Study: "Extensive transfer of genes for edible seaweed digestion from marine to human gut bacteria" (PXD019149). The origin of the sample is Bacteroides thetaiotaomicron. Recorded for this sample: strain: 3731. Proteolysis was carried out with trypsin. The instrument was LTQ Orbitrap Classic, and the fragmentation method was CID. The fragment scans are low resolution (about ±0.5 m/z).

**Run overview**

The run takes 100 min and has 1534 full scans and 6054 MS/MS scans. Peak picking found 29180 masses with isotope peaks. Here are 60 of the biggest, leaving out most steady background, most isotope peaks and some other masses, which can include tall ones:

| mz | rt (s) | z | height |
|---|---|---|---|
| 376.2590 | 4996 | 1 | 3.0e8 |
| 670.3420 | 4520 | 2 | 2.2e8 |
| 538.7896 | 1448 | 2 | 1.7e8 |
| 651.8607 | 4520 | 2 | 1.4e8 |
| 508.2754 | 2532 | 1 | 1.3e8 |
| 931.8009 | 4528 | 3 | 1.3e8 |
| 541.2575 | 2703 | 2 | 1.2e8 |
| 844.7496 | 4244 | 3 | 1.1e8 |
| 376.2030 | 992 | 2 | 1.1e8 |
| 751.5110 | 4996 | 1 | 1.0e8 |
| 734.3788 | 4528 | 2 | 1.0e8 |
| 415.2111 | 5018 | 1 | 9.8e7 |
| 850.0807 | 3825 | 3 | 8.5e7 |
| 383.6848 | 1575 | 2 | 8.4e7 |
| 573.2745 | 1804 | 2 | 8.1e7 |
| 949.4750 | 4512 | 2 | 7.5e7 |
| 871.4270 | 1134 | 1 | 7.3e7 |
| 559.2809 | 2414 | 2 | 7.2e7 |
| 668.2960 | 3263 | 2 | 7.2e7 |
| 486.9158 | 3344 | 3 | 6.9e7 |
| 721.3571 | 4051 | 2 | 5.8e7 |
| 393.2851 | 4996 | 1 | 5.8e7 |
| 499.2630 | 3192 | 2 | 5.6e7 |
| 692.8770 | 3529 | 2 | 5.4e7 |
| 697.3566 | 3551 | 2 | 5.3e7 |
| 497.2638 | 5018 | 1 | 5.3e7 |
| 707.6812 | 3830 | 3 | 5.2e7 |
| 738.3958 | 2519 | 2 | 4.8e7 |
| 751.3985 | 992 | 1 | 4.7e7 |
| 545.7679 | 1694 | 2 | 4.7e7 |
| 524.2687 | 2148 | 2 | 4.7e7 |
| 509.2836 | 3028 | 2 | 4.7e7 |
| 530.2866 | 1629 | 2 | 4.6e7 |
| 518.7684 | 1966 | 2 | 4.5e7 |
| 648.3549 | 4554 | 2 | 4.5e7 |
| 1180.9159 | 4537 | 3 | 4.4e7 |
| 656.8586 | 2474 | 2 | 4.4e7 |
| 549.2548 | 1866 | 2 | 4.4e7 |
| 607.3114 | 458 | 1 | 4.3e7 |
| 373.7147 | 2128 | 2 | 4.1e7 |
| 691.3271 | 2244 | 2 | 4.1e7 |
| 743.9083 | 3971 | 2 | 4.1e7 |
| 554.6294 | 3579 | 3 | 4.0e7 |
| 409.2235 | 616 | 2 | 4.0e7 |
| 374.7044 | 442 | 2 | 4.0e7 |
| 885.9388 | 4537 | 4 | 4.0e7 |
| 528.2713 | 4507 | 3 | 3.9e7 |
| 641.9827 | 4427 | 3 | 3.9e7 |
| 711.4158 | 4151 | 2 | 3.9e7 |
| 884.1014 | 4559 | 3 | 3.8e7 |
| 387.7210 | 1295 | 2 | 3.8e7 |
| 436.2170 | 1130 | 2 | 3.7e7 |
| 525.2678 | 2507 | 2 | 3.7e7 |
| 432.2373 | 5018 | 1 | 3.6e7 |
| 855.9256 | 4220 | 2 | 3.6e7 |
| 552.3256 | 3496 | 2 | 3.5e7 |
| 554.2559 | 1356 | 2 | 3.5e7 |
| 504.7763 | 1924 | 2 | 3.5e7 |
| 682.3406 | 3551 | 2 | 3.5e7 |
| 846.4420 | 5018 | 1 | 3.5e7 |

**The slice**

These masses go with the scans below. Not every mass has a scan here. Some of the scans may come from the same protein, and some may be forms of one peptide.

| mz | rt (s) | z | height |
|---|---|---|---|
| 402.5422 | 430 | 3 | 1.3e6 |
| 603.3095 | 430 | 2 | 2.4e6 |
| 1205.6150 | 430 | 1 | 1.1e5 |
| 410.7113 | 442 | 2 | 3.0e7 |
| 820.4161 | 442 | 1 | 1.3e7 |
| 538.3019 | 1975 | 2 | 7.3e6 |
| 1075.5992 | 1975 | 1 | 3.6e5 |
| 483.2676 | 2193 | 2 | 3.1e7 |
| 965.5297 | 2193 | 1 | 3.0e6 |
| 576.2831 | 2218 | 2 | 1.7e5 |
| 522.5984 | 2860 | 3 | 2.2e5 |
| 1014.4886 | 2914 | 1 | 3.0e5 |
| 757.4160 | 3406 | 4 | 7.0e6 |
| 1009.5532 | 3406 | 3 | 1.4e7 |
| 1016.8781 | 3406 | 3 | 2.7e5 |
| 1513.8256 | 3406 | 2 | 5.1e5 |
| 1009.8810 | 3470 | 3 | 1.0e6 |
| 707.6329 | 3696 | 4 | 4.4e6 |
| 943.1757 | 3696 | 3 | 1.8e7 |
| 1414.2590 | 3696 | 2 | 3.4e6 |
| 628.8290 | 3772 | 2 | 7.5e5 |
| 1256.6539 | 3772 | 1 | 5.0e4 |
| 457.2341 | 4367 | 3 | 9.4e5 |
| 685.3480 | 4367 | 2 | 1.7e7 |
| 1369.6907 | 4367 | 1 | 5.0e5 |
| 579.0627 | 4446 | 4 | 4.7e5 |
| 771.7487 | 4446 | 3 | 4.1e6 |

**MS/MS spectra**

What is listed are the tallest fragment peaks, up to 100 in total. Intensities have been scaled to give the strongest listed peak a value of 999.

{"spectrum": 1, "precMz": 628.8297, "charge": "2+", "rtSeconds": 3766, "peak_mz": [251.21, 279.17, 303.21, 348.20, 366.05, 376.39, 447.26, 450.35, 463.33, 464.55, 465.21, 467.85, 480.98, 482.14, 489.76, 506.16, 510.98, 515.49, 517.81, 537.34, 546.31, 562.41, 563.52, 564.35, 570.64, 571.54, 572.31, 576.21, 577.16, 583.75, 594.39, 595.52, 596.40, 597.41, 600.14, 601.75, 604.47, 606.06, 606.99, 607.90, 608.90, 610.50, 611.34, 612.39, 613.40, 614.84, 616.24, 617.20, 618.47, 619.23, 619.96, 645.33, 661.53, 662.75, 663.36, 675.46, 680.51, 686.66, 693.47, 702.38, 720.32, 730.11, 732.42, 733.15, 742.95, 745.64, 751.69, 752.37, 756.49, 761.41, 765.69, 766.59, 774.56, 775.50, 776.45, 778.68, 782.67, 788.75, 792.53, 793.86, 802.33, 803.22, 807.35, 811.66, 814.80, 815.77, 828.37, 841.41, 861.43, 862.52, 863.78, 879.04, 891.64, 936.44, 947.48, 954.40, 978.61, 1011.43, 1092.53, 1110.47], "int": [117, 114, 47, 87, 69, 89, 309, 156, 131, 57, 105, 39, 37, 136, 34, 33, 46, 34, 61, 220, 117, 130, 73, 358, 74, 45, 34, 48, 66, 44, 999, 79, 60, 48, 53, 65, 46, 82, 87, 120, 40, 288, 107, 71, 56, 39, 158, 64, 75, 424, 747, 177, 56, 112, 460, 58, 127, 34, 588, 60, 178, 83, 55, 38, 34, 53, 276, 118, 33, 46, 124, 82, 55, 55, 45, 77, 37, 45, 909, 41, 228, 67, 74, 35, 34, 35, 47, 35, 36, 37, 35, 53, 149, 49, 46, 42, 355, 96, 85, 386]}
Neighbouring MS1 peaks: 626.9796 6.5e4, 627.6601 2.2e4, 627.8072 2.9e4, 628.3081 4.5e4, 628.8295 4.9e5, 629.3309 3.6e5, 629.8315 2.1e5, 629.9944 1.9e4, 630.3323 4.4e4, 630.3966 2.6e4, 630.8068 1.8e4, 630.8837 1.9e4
ID: DYSVVVGSFGVK
Estimated probability: 0.99
Identified fragments:
mz,ion
251.21,a2
279.17,b2
303.21,y3
348.20,b3-H2O
447.26,b4-H2O
450.35,y4
465.21,b4
537.34,y5
546.31,b5-H2O
562.41,y11-H2O++
564.35,b5
594.39,y6
595.52,y6 M+1
619.96,precursor-H2O++
645.33,b6-H2O
663.36,b6
675.46,y7-H2O
693.47,y7
702.38,b7-H2O
720.32,b7
774.56,y8-H2O
792.53,y8
891.64,y9
936.44,b9-H2O
978.61,y10
1011.43,b10
1092.53,b11-H2O
1110.47,b11

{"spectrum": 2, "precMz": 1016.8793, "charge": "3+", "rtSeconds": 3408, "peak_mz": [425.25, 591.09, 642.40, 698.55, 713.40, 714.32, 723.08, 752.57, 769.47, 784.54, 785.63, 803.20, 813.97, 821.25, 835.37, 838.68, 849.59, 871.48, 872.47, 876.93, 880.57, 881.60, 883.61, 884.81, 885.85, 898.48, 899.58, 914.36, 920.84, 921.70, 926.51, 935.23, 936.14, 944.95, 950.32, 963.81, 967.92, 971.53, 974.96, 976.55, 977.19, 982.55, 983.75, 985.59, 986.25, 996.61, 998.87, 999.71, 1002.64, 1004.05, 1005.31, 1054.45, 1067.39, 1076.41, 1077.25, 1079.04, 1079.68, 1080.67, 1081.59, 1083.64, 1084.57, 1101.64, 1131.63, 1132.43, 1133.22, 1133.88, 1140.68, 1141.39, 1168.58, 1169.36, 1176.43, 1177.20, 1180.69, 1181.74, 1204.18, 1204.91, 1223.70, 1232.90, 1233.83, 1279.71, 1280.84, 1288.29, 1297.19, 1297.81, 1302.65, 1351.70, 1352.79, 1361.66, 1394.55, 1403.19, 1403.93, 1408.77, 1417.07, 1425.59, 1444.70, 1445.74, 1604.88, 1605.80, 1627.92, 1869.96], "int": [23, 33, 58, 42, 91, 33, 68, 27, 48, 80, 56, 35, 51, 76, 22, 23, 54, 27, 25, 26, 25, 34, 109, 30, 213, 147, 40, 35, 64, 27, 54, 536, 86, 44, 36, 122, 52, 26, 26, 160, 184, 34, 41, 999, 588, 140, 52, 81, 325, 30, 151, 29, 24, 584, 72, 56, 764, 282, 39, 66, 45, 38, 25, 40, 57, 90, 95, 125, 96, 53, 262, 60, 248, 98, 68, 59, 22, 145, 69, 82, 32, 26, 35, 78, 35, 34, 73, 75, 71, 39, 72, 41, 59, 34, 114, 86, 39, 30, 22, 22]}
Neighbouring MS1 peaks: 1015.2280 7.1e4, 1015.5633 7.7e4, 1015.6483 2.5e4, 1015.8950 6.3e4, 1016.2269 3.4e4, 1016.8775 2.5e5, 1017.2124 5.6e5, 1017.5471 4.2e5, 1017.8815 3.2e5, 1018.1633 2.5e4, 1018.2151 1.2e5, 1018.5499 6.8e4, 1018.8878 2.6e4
ID: AKQQELAEPQVEAPVEVTPVVAAPVTTPK + a sodium ion in place of a proton (+21.982 Da) (site open)
Estimated probability: 0.90
Identified fragments:
mz,ion
642.40,y6
713.40,y7
714.32,y7 M+1
769.47,b7
784.54,y8
803.20,y16++
838.68,y17++
883.61,y9
885.85,b16++
898.48,b8
899.58,b8 M+1
935.23,b17++
963.81,y19++
976.55,b18-H2O++
982.55,y10
985.59,b18++
1076.41,y21++
1079.68,y11
1080.67,y11 M+1
1083.64,b20++
1133.22,b21++
1140.68,y22++
1168.58,b22++
1176.43,y23++
1180.69,y12
1181.74,y12 M+1
1204.18,b23++
1232.90,y24++
1279.71,y13
1280.84,y13 M+1
1297.19,y25++
1403.19,b27++
1408.77,y14
1444.70,b13
1445.74,b13 M+1
1604.88,y16
1605.80,y16 M+1

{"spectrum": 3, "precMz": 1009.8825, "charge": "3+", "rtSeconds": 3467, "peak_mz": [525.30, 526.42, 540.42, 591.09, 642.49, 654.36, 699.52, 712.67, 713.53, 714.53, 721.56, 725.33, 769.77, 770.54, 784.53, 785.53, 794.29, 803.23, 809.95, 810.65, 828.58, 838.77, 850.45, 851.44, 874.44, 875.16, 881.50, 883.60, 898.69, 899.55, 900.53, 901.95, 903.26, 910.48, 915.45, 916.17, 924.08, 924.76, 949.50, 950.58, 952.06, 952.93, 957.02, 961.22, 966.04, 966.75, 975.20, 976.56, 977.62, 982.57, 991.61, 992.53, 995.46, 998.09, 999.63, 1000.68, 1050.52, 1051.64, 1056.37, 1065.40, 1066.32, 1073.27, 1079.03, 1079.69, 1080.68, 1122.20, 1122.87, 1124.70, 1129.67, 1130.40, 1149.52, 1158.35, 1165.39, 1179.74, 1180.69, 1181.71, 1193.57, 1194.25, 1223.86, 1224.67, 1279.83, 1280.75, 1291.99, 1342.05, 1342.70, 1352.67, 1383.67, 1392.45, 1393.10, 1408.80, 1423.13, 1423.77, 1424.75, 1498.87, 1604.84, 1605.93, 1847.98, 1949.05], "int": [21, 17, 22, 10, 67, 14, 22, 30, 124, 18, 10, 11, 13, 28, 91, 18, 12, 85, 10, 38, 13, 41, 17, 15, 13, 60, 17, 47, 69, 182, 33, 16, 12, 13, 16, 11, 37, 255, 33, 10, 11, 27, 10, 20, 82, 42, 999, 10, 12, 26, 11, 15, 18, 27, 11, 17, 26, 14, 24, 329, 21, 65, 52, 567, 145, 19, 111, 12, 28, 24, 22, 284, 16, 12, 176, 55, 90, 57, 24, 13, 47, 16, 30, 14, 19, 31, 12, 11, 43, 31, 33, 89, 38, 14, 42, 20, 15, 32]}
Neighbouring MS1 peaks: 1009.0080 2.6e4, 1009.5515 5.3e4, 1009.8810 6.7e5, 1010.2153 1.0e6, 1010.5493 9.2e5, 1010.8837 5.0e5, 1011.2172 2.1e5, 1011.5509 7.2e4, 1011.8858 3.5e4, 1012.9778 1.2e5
ID: AKQQ[Deamidated]ELAEPQVEAPVEVTPVVAAPVTTPK
Estimated probability: 0.45
Next best: AKQ[Deamidated]QELAEPQVEAPVEVTPVVAAPVTTPK (0.45); AKQQELAEPQ[Deamidated]VEAPVEVTPVVAAPVTTPK (0.05)
These differ only in where the modification sits.
Identified fragments for the first candidate:
mz,ion
540.42,y11++
642.49,y6
699.52,b6
713.53,y7
714.53,y7 M+1
770.54,b7
784.53,y8
785.53,y8 M+1
803.23,y16++
810.65,b15++
838.77,y17++
875.16,b16++
883.60,y9
899.55,b8
900.53,b8 M+1
924.76,b17++
966.04,b18-H2O++
975.20,b18++
982.57,y10
1065.40,y21++
1073.27,b20++
1079.69,y11
1080.68,y11 M+1
1122.87,b21++
1129.67,y22++
1158.35,b22++
1180.69,y12
1181.71,y12 M+1
1193.57,b23++
1279.83,y13
1280.75,y13 M+1
1291.99,b25++
1352.67,b12
1408.80,y14
1423.77,b13
1424.75,b13 M+1
1847.98,b17
1949.05,b18

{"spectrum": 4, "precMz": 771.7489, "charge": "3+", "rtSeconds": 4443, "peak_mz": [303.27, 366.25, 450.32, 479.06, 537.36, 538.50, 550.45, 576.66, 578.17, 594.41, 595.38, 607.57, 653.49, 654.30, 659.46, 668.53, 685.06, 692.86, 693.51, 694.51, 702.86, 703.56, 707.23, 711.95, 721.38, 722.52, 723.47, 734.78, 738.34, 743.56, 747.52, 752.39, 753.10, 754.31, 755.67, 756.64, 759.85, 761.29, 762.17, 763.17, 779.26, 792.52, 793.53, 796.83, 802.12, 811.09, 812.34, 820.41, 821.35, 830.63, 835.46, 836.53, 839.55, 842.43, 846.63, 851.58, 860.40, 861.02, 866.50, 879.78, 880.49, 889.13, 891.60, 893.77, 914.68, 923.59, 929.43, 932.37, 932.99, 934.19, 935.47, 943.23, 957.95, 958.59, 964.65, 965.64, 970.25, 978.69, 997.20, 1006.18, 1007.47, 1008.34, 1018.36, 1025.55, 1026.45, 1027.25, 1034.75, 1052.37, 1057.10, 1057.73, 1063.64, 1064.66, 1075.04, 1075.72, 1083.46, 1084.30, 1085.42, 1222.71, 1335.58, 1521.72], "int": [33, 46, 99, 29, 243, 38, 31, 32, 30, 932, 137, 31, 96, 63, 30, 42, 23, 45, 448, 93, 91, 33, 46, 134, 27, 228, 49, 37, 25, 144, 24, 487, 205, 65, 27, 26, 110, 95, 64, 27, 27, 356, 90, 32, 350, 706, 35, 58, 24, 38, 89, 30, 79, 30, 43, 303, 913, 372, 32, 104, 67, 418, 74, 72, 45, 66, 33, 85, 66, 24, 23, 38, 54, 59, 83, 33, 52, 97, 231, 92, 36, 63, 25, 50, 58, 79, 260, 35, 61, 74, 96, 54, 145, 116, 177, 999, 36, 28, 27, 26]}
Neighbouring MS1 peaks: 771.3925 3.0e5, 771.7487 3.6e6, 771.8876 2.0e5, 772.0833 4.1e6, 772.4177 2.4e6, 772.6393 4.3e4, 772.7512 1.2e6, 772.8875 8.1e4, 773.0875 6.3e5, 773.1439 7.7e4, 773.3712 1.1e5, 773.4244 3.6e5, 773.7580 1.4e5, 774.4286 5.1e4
Against scan 1, this peptide measures about 1056.58 Da heavier. The peaks in common include that scan's y3, y4, y5, y6, y7, y8, y9 and y10.
ID: VTVVSGTDGLKDYSVVVGSFGVK
Estimated probability: 0.99
Identified fragments:
mz,ion
303.27,y3
450.32,y4
537.36,y5
538.50,y5 M+1
594.41,y6
595.38,y6 M+1
668.53,b13++
693.51,y7
694.51,y7 M+1
702.86,b14-H2O++
711.95,b14++
752.39,b15-H2O++
761.29,b15++
792.52,y8
793.53,y8 M+1
802.12,b16-H2O++
811.09,b16++
835.46,y16++
851.58,b17-H2O++
860.40,b17++
889.13,b18++
891.60,y9
914.68,y18++
932.37,b19++
978.69,y10
997.20,b20-H2O++
1006.18,b20++
1034.75,b21++
1057.10,y21++
1057.73,b11
1075.04,b22-H2O++
1084.30,b22++

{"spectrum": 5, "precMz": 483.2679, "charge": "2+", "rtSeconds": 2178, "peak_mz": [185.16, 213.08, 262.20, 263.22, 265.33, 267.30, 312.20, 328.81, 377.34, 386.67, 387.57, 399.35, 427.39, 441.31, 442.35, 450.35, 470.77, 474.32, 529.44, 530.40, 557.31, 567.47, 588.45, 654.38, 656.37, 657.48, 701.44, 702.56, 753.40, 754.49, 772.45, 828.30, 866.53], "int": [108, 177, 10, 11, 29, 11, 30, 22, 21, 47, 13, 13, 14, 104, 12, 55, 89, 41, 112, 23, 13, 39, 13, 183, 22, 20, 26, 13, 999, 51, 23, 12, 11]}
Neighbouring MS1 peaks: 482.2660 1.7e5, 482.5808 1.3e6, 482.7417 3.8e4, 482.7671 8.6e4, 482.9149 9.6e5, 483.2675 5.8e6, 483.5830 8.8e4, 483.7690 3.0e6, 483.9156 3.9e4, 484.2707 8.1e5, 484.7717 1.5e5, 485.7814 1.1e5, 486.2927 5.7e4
ID: VIVSSFADK
Estimated probability: 0.99
Identified fragments:
mz,ion
185.16,a2
213.08,b2
262.20,y2
312.20,b3
377.34,y7++
474.32,precursor-H2O++
567.47,y5
654.38,y6
753.40,y7
754.49,y7 M+1

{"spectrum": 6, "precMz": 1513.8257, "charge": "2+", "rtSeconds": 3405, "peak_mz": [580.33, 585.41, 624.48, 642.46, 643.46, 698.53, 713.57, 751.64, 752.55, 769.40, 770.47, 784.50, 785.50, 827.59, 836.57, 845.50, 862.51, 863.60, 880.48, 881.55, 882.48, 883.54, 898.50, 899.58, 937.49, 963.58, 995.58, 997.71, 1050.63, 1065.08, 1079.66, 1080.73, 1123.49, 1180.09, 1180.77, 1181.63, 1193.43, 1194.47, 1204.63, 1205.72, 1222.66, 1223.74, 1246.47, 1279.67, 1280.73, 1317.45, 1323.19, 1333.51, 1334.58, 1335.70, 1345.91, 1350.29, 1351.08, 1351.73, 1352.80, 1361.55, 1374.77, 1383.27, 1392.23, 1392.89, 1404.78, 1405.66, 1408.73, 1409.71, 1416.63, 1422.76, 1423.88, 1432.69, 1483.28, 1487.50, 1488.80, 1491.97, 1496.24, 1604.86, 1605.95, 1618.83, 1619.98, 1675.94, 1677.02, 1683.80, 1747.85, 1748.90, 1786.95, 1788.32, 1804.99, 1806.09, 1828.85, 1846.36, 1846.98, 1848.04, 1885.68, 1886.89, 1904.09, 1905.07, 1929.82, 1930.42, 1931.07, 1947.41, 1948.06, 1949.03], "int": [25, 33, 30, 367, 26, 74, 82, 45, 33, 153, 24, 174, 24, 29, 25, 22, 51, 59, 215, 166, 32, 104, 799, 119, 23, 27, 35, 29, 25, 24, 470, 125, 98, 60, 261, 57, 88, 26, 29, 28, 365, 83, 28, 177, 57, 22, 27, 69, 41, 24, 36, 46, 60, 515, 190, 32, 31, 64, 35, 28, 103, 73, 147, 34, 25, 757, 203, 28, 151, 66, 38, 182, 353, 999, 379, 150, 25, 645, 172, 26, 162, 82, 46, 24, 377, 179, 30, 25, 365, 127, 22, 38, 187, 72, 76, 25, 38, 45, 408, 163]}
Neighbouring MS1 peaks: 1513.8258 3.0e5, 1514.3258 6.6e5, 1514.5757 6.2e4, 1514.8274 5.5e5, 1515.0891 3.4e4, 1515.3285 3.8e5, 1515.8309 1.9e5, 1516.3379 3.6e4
Relative to scan 2, this peptide measures about 21.98 Da lighter. The peaks in common include scan 2's y7, y8, y9, y11, y12, y13, y14 and y16. Shifted by that mass, divided by the ion's charge: that scan's b13 to 1422.76, b23++ to 1193.43, y21++ to 1065.08.
ID: AKQQELAEPQVEAPVEVTPVVAAPVTTPK
Estimated probability: 0.99
Identified fragments:
mz,ion
585.41,b5
624.48,y6-H2O
642.46,y6
643.46,y6 M+1
698.53,b6
713.57,y7
769.40,b7
770.47,b7 M+1
784.50,y8
785.50,y8 M+1
880.48,b8-H2O
883.54,y9
898.50,b8
899.58,b8 M+1
995.58,b9
1065.08,y21++
1079.66,y11
1080.73,y11 M+1
1123.49,b10
1180.77,y12
1181.63,y12 M+1
1193.43,b23++
1204.63,b11-H2O
1222.66,b11
1223.74,b11 M+1
1279.67,y13
1280.73,y13 M+1
1350.29,y26++
1351.73,b12
1352.80,b12 M+1
1404.78,b13-H2O
1408.73,y14
1409.71,y14 M+1
1422.76,b13
1423.88,b13 M+1
1604.86,y16
1605.95,y16 M+1
1618.83,b15
1619.98,b15 M+1
1675.94,y17
1677.02,y17 M+1
1747.85,b16
1748.90,b16 M+1
1786.95,y18-H2O
1804.99,y18
1806.09,y18 M+1
1846.98,b17
1848.04,b17 M+1
1904.09,y19
1905.07,y19 M+1
1931.07,b18-NH3
1948.06,b18
1949.03,b18 M+1

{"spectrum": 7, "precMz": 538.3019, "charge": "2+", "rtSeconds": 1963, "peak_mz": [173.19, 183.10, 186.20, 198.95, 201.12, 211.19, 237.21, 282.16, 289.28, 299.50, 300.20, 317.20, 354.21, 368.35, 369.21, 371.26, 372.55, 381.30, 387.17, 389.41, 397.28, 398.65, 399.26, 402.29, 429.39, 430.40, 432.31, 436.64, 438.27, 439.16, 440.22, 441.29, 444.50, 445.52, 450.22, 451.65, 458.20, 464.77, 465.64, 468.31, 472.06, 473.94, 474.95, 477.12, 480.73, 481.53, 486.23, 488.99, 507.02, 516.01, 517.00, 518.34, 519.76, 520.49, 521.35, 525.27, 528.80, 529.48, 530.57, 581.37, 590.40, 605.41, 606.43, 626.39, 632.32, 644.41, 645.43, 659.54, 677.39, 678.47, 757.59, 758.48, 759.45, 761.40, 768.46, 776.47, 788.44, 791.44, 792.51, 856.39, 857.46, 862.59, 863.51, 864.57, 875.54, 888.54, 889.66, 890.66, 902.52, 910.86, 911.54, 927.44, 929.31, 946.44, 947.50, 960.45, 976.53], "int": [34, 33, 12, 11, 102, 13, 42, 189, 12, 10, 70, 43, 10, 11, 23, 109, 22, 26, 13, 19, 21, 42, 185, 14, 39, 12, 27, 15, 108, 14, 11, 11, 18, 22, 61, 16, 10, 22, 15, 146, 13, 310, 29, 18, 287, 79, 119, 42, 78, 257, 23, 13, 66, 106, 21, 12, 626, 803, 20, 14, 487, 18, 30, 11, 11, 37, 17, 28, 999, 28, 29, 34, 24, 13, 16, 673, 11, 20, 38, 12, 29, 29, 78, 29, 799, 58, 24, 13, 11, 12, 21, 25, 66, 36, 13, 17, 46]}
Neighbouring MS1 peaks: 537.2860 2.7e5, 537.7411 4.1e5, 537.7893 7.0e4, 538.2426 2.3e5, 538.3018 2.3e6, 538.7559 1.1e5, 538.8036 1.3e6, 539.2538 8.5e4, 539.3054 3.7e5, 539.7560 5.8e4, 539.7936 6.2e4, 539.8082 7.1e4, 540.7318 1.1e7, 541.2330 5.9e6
ID: VTVVSGTDGLK
Estimated probability: 0.99
Identified fragments:
mz,ion
173.19,a2
183.10,b2-H2O
201.12,b2
282.16,b3-H2O
317.20,y3
371.26,a4
381.30,b4-H2O
399.26,b4
432.31,y4
438.27,y9++
468.31,b5-H2O
486.23,b5
529.48,precursor-H2O++
590.40,y6
644.41,b7
645.43,b7 M+1
677.39,y7
678.47,y7 M+1
758.48,y8-H2O
776.47,y8
857.46,y9-H2O
875.54,y9
911.54,b10-H2O
976.53,y10

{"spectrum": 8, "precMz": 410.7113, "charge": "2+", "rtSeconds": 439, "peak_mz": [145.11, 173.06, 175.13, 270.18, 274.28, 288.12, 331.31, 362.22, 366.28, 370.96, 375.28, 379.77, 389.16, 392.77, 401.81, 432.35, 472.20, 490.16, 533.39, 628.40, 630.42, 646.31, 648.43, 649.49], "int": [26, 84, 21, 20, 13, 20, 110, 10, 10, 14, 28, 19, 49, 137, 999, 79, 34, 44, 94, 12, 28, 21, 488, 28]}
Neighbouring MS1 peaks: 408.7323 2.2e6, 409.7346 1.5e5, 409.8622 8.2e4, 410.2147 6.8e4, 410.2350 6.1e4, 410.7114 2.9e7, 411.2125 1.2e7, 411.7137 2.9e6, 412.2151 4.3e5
ID: ATDTTGVR
Estimated probability: 0.99
Identified fragments:
mz,ion
145.11,a2
173.06,b2
175.13,y1
270.18,b3-H2O
274.28,y2
288.12,b3
331.31,y3
375.28,y7++
389.16,b4
401.81,precursor-H2O++
432.35,y4
472.20,b5-H2O
490.16,b5
533.39,y5
628.40,b7-H2O
630.42,y6-H2O
646.31,b7
648.43,y6
649.49,y6 M+1

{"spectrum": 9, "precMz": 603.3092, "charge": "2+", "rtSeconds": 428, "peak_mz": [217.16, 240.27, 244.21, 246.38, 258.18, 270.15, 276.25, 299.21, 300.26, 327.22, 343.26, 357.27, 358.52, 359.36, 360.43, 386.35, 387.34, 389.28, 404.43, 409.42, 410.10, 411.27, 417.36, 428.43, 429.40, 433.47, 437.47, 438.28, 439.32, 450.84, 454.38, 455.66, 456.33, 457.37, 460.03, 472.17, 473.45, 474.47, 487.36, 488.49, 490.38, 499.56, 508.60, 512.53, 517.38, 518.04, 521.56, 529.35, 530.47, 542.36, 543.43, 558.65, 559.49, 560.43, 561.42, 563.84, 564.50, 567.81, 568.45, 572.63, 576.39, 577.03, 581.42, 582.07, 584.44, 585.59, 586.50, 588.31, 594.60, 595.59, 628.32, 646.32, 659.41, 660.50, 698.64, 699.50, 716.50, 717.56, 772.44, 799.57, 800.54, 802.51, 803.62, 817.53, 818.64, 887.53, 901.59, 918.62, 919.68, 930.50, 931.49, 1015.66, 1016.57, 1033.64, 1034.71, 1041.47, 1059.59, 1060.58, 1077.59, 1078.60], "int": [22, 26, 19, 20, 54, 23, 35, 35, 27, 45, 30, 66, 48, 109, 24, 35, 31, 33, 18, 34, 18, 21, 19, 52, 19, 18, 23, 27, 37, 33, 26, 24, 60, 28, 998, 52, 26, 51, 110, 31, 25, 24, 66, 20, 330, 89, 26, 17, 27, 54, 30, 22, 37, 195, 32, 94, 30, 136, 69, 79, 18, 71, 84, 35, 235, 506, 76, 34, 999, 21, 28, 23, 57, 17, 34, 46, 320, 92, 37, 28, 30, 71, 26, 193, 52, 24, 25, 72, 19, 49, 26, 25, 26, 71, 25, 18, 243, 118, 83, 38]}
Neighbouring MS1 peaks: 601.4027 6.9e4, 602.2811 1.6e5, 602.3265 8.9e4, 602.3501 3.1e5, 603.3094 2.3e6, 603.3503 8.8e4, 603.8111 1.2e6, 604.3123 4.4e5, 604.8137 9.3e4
Against scan 8, this peptide measures about 385.20 Da heavier. The peaks in common include that scan's b4, b5 and b7. Moved by the same mass: scan 8's y1 to 560.43 (y4 here), y2 to 659.41 (y5 here), y3 to 716.50 (y6 here), y4 to 817.53 (y7 here), y5 to 918.62 (y8 here).
ID: ATDTTGVRQEK
Estimated probability: 0.99
Identified fragments:
mz,ion
270.15,b3-H2O
276.25,y2
389.28,b4
460.03,y8++
490.38,b5
517.38,y9++
529.35,b6-H2O
542.36,y4-H2O
560.43,y4
561.42,y4 M+1
567.81,y10++
594.60,precursor-H2O++
628.32,b7-H2O
646.32,b7
659.41,y5
660.50,y5 M+1
699.50,y6-NH3
716.50,y6
717.56,y6 M+1
799.57,y7-H2O
800.54,y7-NH3
802.51,b8
803.62,b8 M+1
817.53,y7
818.64,y7 M+1
901.59,y8-NH3
918.62,y8
919.68,y8 M+1
930.50,b9
931.49,b9 M+1
1015.66,y9-H2O
1016.57,y9-NH3
1033.64,y9
1034.71,y9 M+1
1059.59,b10
1060.58,b10 M+1

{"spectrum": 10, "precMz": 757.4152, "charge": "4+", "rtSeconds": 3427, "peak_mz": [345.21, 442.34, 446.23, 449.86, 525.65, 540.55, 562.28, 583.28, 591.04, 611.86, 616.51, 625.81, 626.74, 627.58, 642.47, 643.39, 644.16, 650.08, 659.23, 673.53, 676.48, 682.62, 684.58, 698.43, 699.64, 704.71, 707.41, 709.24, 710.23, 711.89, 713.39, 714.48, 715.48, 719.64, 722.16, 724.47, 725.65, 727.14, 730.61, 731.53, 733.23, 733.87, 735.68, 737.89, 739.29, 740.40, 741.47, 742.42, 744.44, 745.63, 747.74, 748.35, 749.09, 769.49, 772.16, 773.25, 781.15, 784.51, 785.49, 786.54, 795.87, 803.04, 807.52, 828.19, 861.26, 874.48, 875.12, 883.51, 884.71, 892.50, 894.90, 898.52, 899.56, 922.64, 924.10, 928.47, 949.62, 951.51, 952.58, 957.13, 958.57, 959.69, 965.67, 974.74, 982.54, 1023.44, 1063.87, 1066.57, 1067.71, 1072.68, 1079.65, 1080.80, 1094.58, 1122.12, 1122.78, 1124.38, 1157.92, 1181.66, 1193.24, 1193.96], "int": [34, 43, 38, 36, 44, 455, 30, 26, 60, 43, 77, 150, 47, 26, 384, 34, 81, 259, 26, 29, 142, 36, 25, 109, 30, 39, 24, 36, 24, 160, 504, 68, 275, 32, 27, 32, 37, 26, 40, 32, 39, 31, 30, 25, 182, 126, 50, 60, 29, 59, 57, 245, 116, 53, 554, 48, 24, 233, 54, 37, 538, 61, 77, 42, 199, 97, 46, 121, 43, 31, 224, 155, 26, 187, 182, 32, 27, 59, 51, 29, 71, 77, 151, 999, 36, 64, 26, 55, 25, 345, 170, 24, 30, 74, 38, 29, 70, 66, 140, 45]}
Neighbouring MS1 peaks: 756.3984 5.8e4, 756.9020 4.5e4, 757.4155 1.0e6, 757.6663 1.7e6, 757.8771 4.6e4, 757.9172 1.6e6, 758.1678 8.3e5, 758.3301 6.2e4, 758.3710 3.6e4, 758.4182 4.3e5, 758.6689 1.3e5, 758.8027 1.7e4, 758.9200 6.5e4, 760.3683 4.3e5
Same neutral mass as scan 6, at another charge and at about the same time. The peaks in common include scan 6's b7, b8, b23++, y6, y7, y8, y9 and y11.
ID: AKQQELAEPQVEAPVEVTPVVAAPVTTPK
Estimated probability: 0.99
Identified fragments:
mz,ion
345.21,y3
446.23,y4
540.55,y11++
642.47,y6
643.39,y6 M+1
676.48,b12++
698.43,b6
711.89,b13++
713.39,y7
714.48,y7 M+1
769.49,b7
784.51,y8
785.49,y8 M+1
803.04,y16++
874.48,b16++
883.51,y9
898.52,b8
899.56,b8 M+1
924.10,b17++
965.67,b18-H2O++ or y10-NH3
974.74,b18++
982.54,y10
1072.68,b20++
1079.65,y11
1080.80,y11 M+1
1193.24,b23++

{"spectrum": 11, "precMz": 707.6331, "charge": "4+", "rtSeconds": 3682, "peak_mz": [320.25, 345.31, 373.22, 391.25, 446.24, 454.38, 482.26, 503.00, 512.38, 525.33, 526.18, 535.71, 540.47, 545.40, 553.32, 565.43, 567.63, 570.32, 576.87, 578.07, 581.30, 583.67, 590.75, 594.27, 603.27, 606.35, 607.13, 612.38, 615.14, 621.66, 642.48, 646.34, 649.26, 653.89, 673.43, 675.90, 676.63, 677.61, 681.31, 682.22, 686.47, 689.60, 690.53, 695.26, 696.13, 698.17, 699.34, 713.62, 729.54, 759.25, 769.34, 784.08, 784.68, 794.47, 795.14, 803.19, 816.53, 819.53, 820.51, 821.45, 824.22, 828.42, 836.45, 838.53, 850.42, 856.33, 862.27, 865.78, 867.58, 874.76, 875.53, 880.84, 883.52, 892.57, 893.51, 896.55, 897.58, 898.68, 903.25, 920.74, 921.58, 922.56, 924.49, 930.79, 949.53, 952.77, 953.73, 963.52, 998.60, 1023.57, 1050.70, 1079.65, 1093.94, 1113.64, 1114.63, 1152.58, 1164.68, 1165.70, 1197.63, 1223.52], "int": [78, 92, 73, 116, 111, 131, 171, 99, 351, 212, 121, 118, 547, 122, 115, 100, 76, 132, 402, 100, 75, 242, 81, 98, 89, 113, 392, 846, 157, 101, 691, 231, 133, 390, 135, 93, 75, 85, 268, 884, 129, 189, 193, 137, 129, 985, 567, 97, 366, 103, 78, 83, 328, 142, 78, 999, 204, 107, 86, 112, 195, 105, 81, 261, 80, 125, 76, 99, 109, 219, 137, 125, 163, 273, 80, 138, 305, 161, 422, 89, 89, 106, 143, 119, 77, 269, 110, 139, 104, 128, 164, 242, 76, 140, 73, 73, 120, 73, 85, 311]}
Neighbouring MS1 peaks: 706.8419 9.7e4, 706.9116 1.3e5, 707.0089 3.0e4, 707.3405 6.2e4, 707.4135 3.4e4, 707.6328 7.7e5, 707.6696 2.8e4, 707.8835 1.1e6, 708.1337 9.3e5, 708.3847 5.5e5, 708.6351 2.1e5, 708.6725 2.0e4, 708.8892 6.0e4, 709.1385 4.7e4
Relative to scan 10, the neutral mass is about 199.13 Da lighter. Recurring here: that scan's y4, y6, y7, y8, y9, y11, y11++ and y16++. Shifted by that mass, divided by the ion's charge: that scan's b7 to 570.32 (b5 here), b23++ to 1093.94 (b21++ here).
ID: QQELAEPQVEAPVEVTPVVAAPVTTPK
Estimated probability: 0.99
Identified fragments:
mz,ion
345.31,y3
446.24,y4
482.26,b4-NH3
540.47,y11++
545.40,y5
553.32,b5-NH3
570.32,b5
642.48,y6
681.31,b6-H2O
713.62,y7
784.68,y8
803.19,y16++
838.53,y17++
883.52,y9
903.25,y18++
924.49,b8
952.77,y19++
1023.57,b9
1079.65,y11
1093.94,b21++
1152.58,b10
1223.52,b11

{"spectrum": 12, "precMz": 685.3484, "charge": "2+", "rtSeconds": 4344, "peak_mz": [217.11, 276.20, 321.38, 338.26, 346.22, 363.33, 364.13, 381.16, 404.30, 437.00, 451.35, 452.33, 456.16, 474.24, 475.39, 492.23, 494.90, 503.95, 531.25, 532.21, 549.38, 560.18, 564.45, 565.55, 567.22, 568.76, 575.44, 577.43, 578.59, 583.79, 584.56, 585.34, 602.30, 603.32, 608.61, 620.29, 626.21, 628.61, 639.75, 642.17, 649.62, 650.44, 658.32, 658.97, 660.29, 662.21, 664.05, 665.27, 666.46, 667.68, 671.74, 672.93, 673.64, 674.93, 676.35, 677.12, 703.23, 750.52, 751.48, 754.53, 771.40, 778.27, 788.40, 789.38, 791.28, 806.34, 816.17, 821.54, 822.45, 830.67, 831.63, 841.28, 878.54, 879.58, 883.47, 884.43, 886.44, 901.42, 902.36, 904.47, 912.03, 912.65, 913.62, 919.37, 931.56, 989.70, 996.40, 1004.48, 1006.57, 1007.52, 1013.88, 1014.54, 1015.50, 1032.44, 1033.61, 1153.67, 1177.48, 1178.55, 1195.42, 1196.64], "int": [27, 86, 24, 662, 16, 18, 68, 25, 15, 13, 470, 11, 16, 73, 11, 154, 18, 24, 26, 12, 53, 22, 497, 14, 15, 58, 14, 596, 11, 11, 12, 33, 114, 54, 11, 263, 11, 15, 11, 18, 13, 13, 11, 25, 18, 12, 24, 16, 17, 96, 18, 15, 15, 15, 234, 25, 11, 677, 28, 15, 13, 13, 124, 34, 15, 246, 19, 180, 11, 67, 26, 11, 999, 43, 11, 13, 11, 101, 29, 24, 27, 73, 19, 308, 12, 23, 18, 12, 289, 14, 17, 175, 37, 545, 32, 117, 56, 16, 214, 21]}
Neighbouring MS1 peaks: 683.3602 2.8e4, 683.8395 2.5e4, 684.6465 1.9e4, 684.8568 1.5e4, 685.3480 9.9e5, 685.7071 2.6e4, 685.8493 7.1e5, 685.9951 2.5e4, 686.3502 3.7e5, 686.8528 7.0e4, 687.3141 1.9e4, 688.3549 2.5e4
ID: TDFQGAWLLYR
Estimated probability: 0.99
Identified fragments:
mz,ion
217.11,b2
338.26,y2
364.13,b3
451.35,y3
452.33,y3 M+1
474.24,b4-H2O
475.39,b4-H2O M+1
492.23,b4
503.95,y8++
531.25,b5-H2O
549.38,b5
564.45,y4
565.55,y4 M+1
577.43,y9++
602.30,b6-H2O
620.29,b6
676.35,precursor-H2O++
750.52,y5
751.48,y5 M+1
788.40,b7-H2O
806.34,b7
821.54,y6
822.45,y6 M+1
878.54,y7
879.58,y7 M+1
901.42,b8-H2O
919.37,b8
1006.57,y8
1007.52,y8 M+1
1014.54,b9-H2O
1032.44,b9
1033.61,b9 M+1
1153.67,y9

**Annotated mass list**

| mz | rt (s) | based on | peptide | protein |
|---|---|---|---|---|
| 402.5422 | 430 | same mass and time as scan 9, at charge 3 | ATDTTGVRQEK | Cell division protein (A0A679HFE1) |
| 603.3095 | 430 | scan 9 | ATDTTGVRQEK | Cell division protein (A0A679HFE1) |
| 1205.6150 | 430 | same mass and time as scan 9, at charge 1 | ATDTTGVRQEK | Cell division protein (A0A679HFE1) |
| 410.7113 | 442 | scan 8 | ATDTTGVR | Cell division protein (A0A679HFE1) |
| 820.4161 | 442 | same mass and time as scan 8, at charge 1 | ATDTTGVR | Cell division protein (A0A679HFE1) |
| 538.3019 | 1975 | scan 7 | VTVVSGTDGLK | Cell division protein (A0A679HFE1) |
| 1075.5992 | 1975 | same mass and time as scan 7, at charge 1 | VTVVSGTDGLK | Cell division protein (A0A679HFE1) |
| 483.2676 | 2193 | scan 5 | VIVSSFADK | Cell division protein (A0A679HFE1) |
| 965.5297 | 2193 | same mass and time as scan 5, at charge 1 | VIVSSFADK | Cell division protein (A0A679HFE1) |
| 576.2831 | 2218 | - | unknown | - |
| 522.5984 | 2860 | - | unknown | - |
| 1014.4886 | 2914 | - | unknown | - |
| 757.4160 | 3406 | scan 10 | AKQQELAEPQVEAPVEVTPVVAAPVTTPK | Cell division protein (A0A679HFE1) |
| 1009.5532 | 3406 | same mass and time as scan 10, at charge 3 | AKQQELAEPQVEAPVEVTPVVAAPVTTPK | Cell division protein (A0A679HFE1) |
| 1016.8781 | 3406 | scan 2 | AKQQELAEPQVEAPVEVTPVVAAPVTTPK and a sodium ion in place of a proton (+21.982 Da), position not fixed by the fragments | Cell division protein (A0A679HFE1) |
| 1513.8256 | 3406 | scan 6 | AKQQELAEPQVEAPVEVTPVVAAPVTTPK | Cell division protein (A0A679HFE1) |
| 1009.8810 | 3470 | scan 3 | AKQQ[Deamidated]ELAEPQVEAPVEVTPVVAAPVTTPK (site uncertain) | Cell division protein (A0A679HFE1) |
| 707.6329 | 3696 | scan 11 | QQELAEPQVEAPVEVTPVVAAPVTTPK | Cell division protein (A0A679HFE1) |
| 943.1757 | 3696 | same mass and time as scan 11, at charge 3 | QQELAEPQVEAPVEVTPVVAAPVTTPK | Cell division protein (A0A679HFE1) |
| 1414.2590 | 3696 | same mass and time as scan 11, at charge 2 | QQELAEPQVEAPVEVTPVVAAPVTTPK | Cell division protein (A0A679HFE1) |
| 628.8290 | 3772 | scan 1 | DYSVVVGSFGVK | Cell division protein (A0A679HFE1) |
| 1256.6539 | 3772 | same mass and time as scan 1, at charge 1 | DYSVVVGSFGVK | Cell division protein (A0A679HFE1) |
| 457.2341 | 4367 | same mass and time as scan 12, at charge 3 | TDFQGAWLLYR | Cell division protein (A0A679HFE1) |
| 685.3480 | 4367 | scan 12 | TDFQGAWLLYR | Cell division protein (A0A679HFE1) |
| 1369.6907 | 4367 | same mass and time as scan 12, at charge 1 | TDFQGAWLLYR | Cell division protein (A0A679HFE1) |
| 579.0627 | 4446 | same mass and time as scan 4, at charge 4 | VTVVSGTDGLKDYSVVVGSFGVK | Cell division protein (A0A679HFE1) |
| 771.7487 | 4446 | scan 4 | VTVVSGTDGLKDYSVVVGSFGVK | Cell division protein (A0A679HFE1) |

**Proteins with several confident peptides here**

- Scans 1, 2, 3, 4, 5, 6, 7, 8, 9, 10, 11 and 12: 9 peptides of Cell division protein (BatF92_16480, A0A679HFE1). These scans cover residues 36-98, 128-136 and 154-164 of its 166 residues.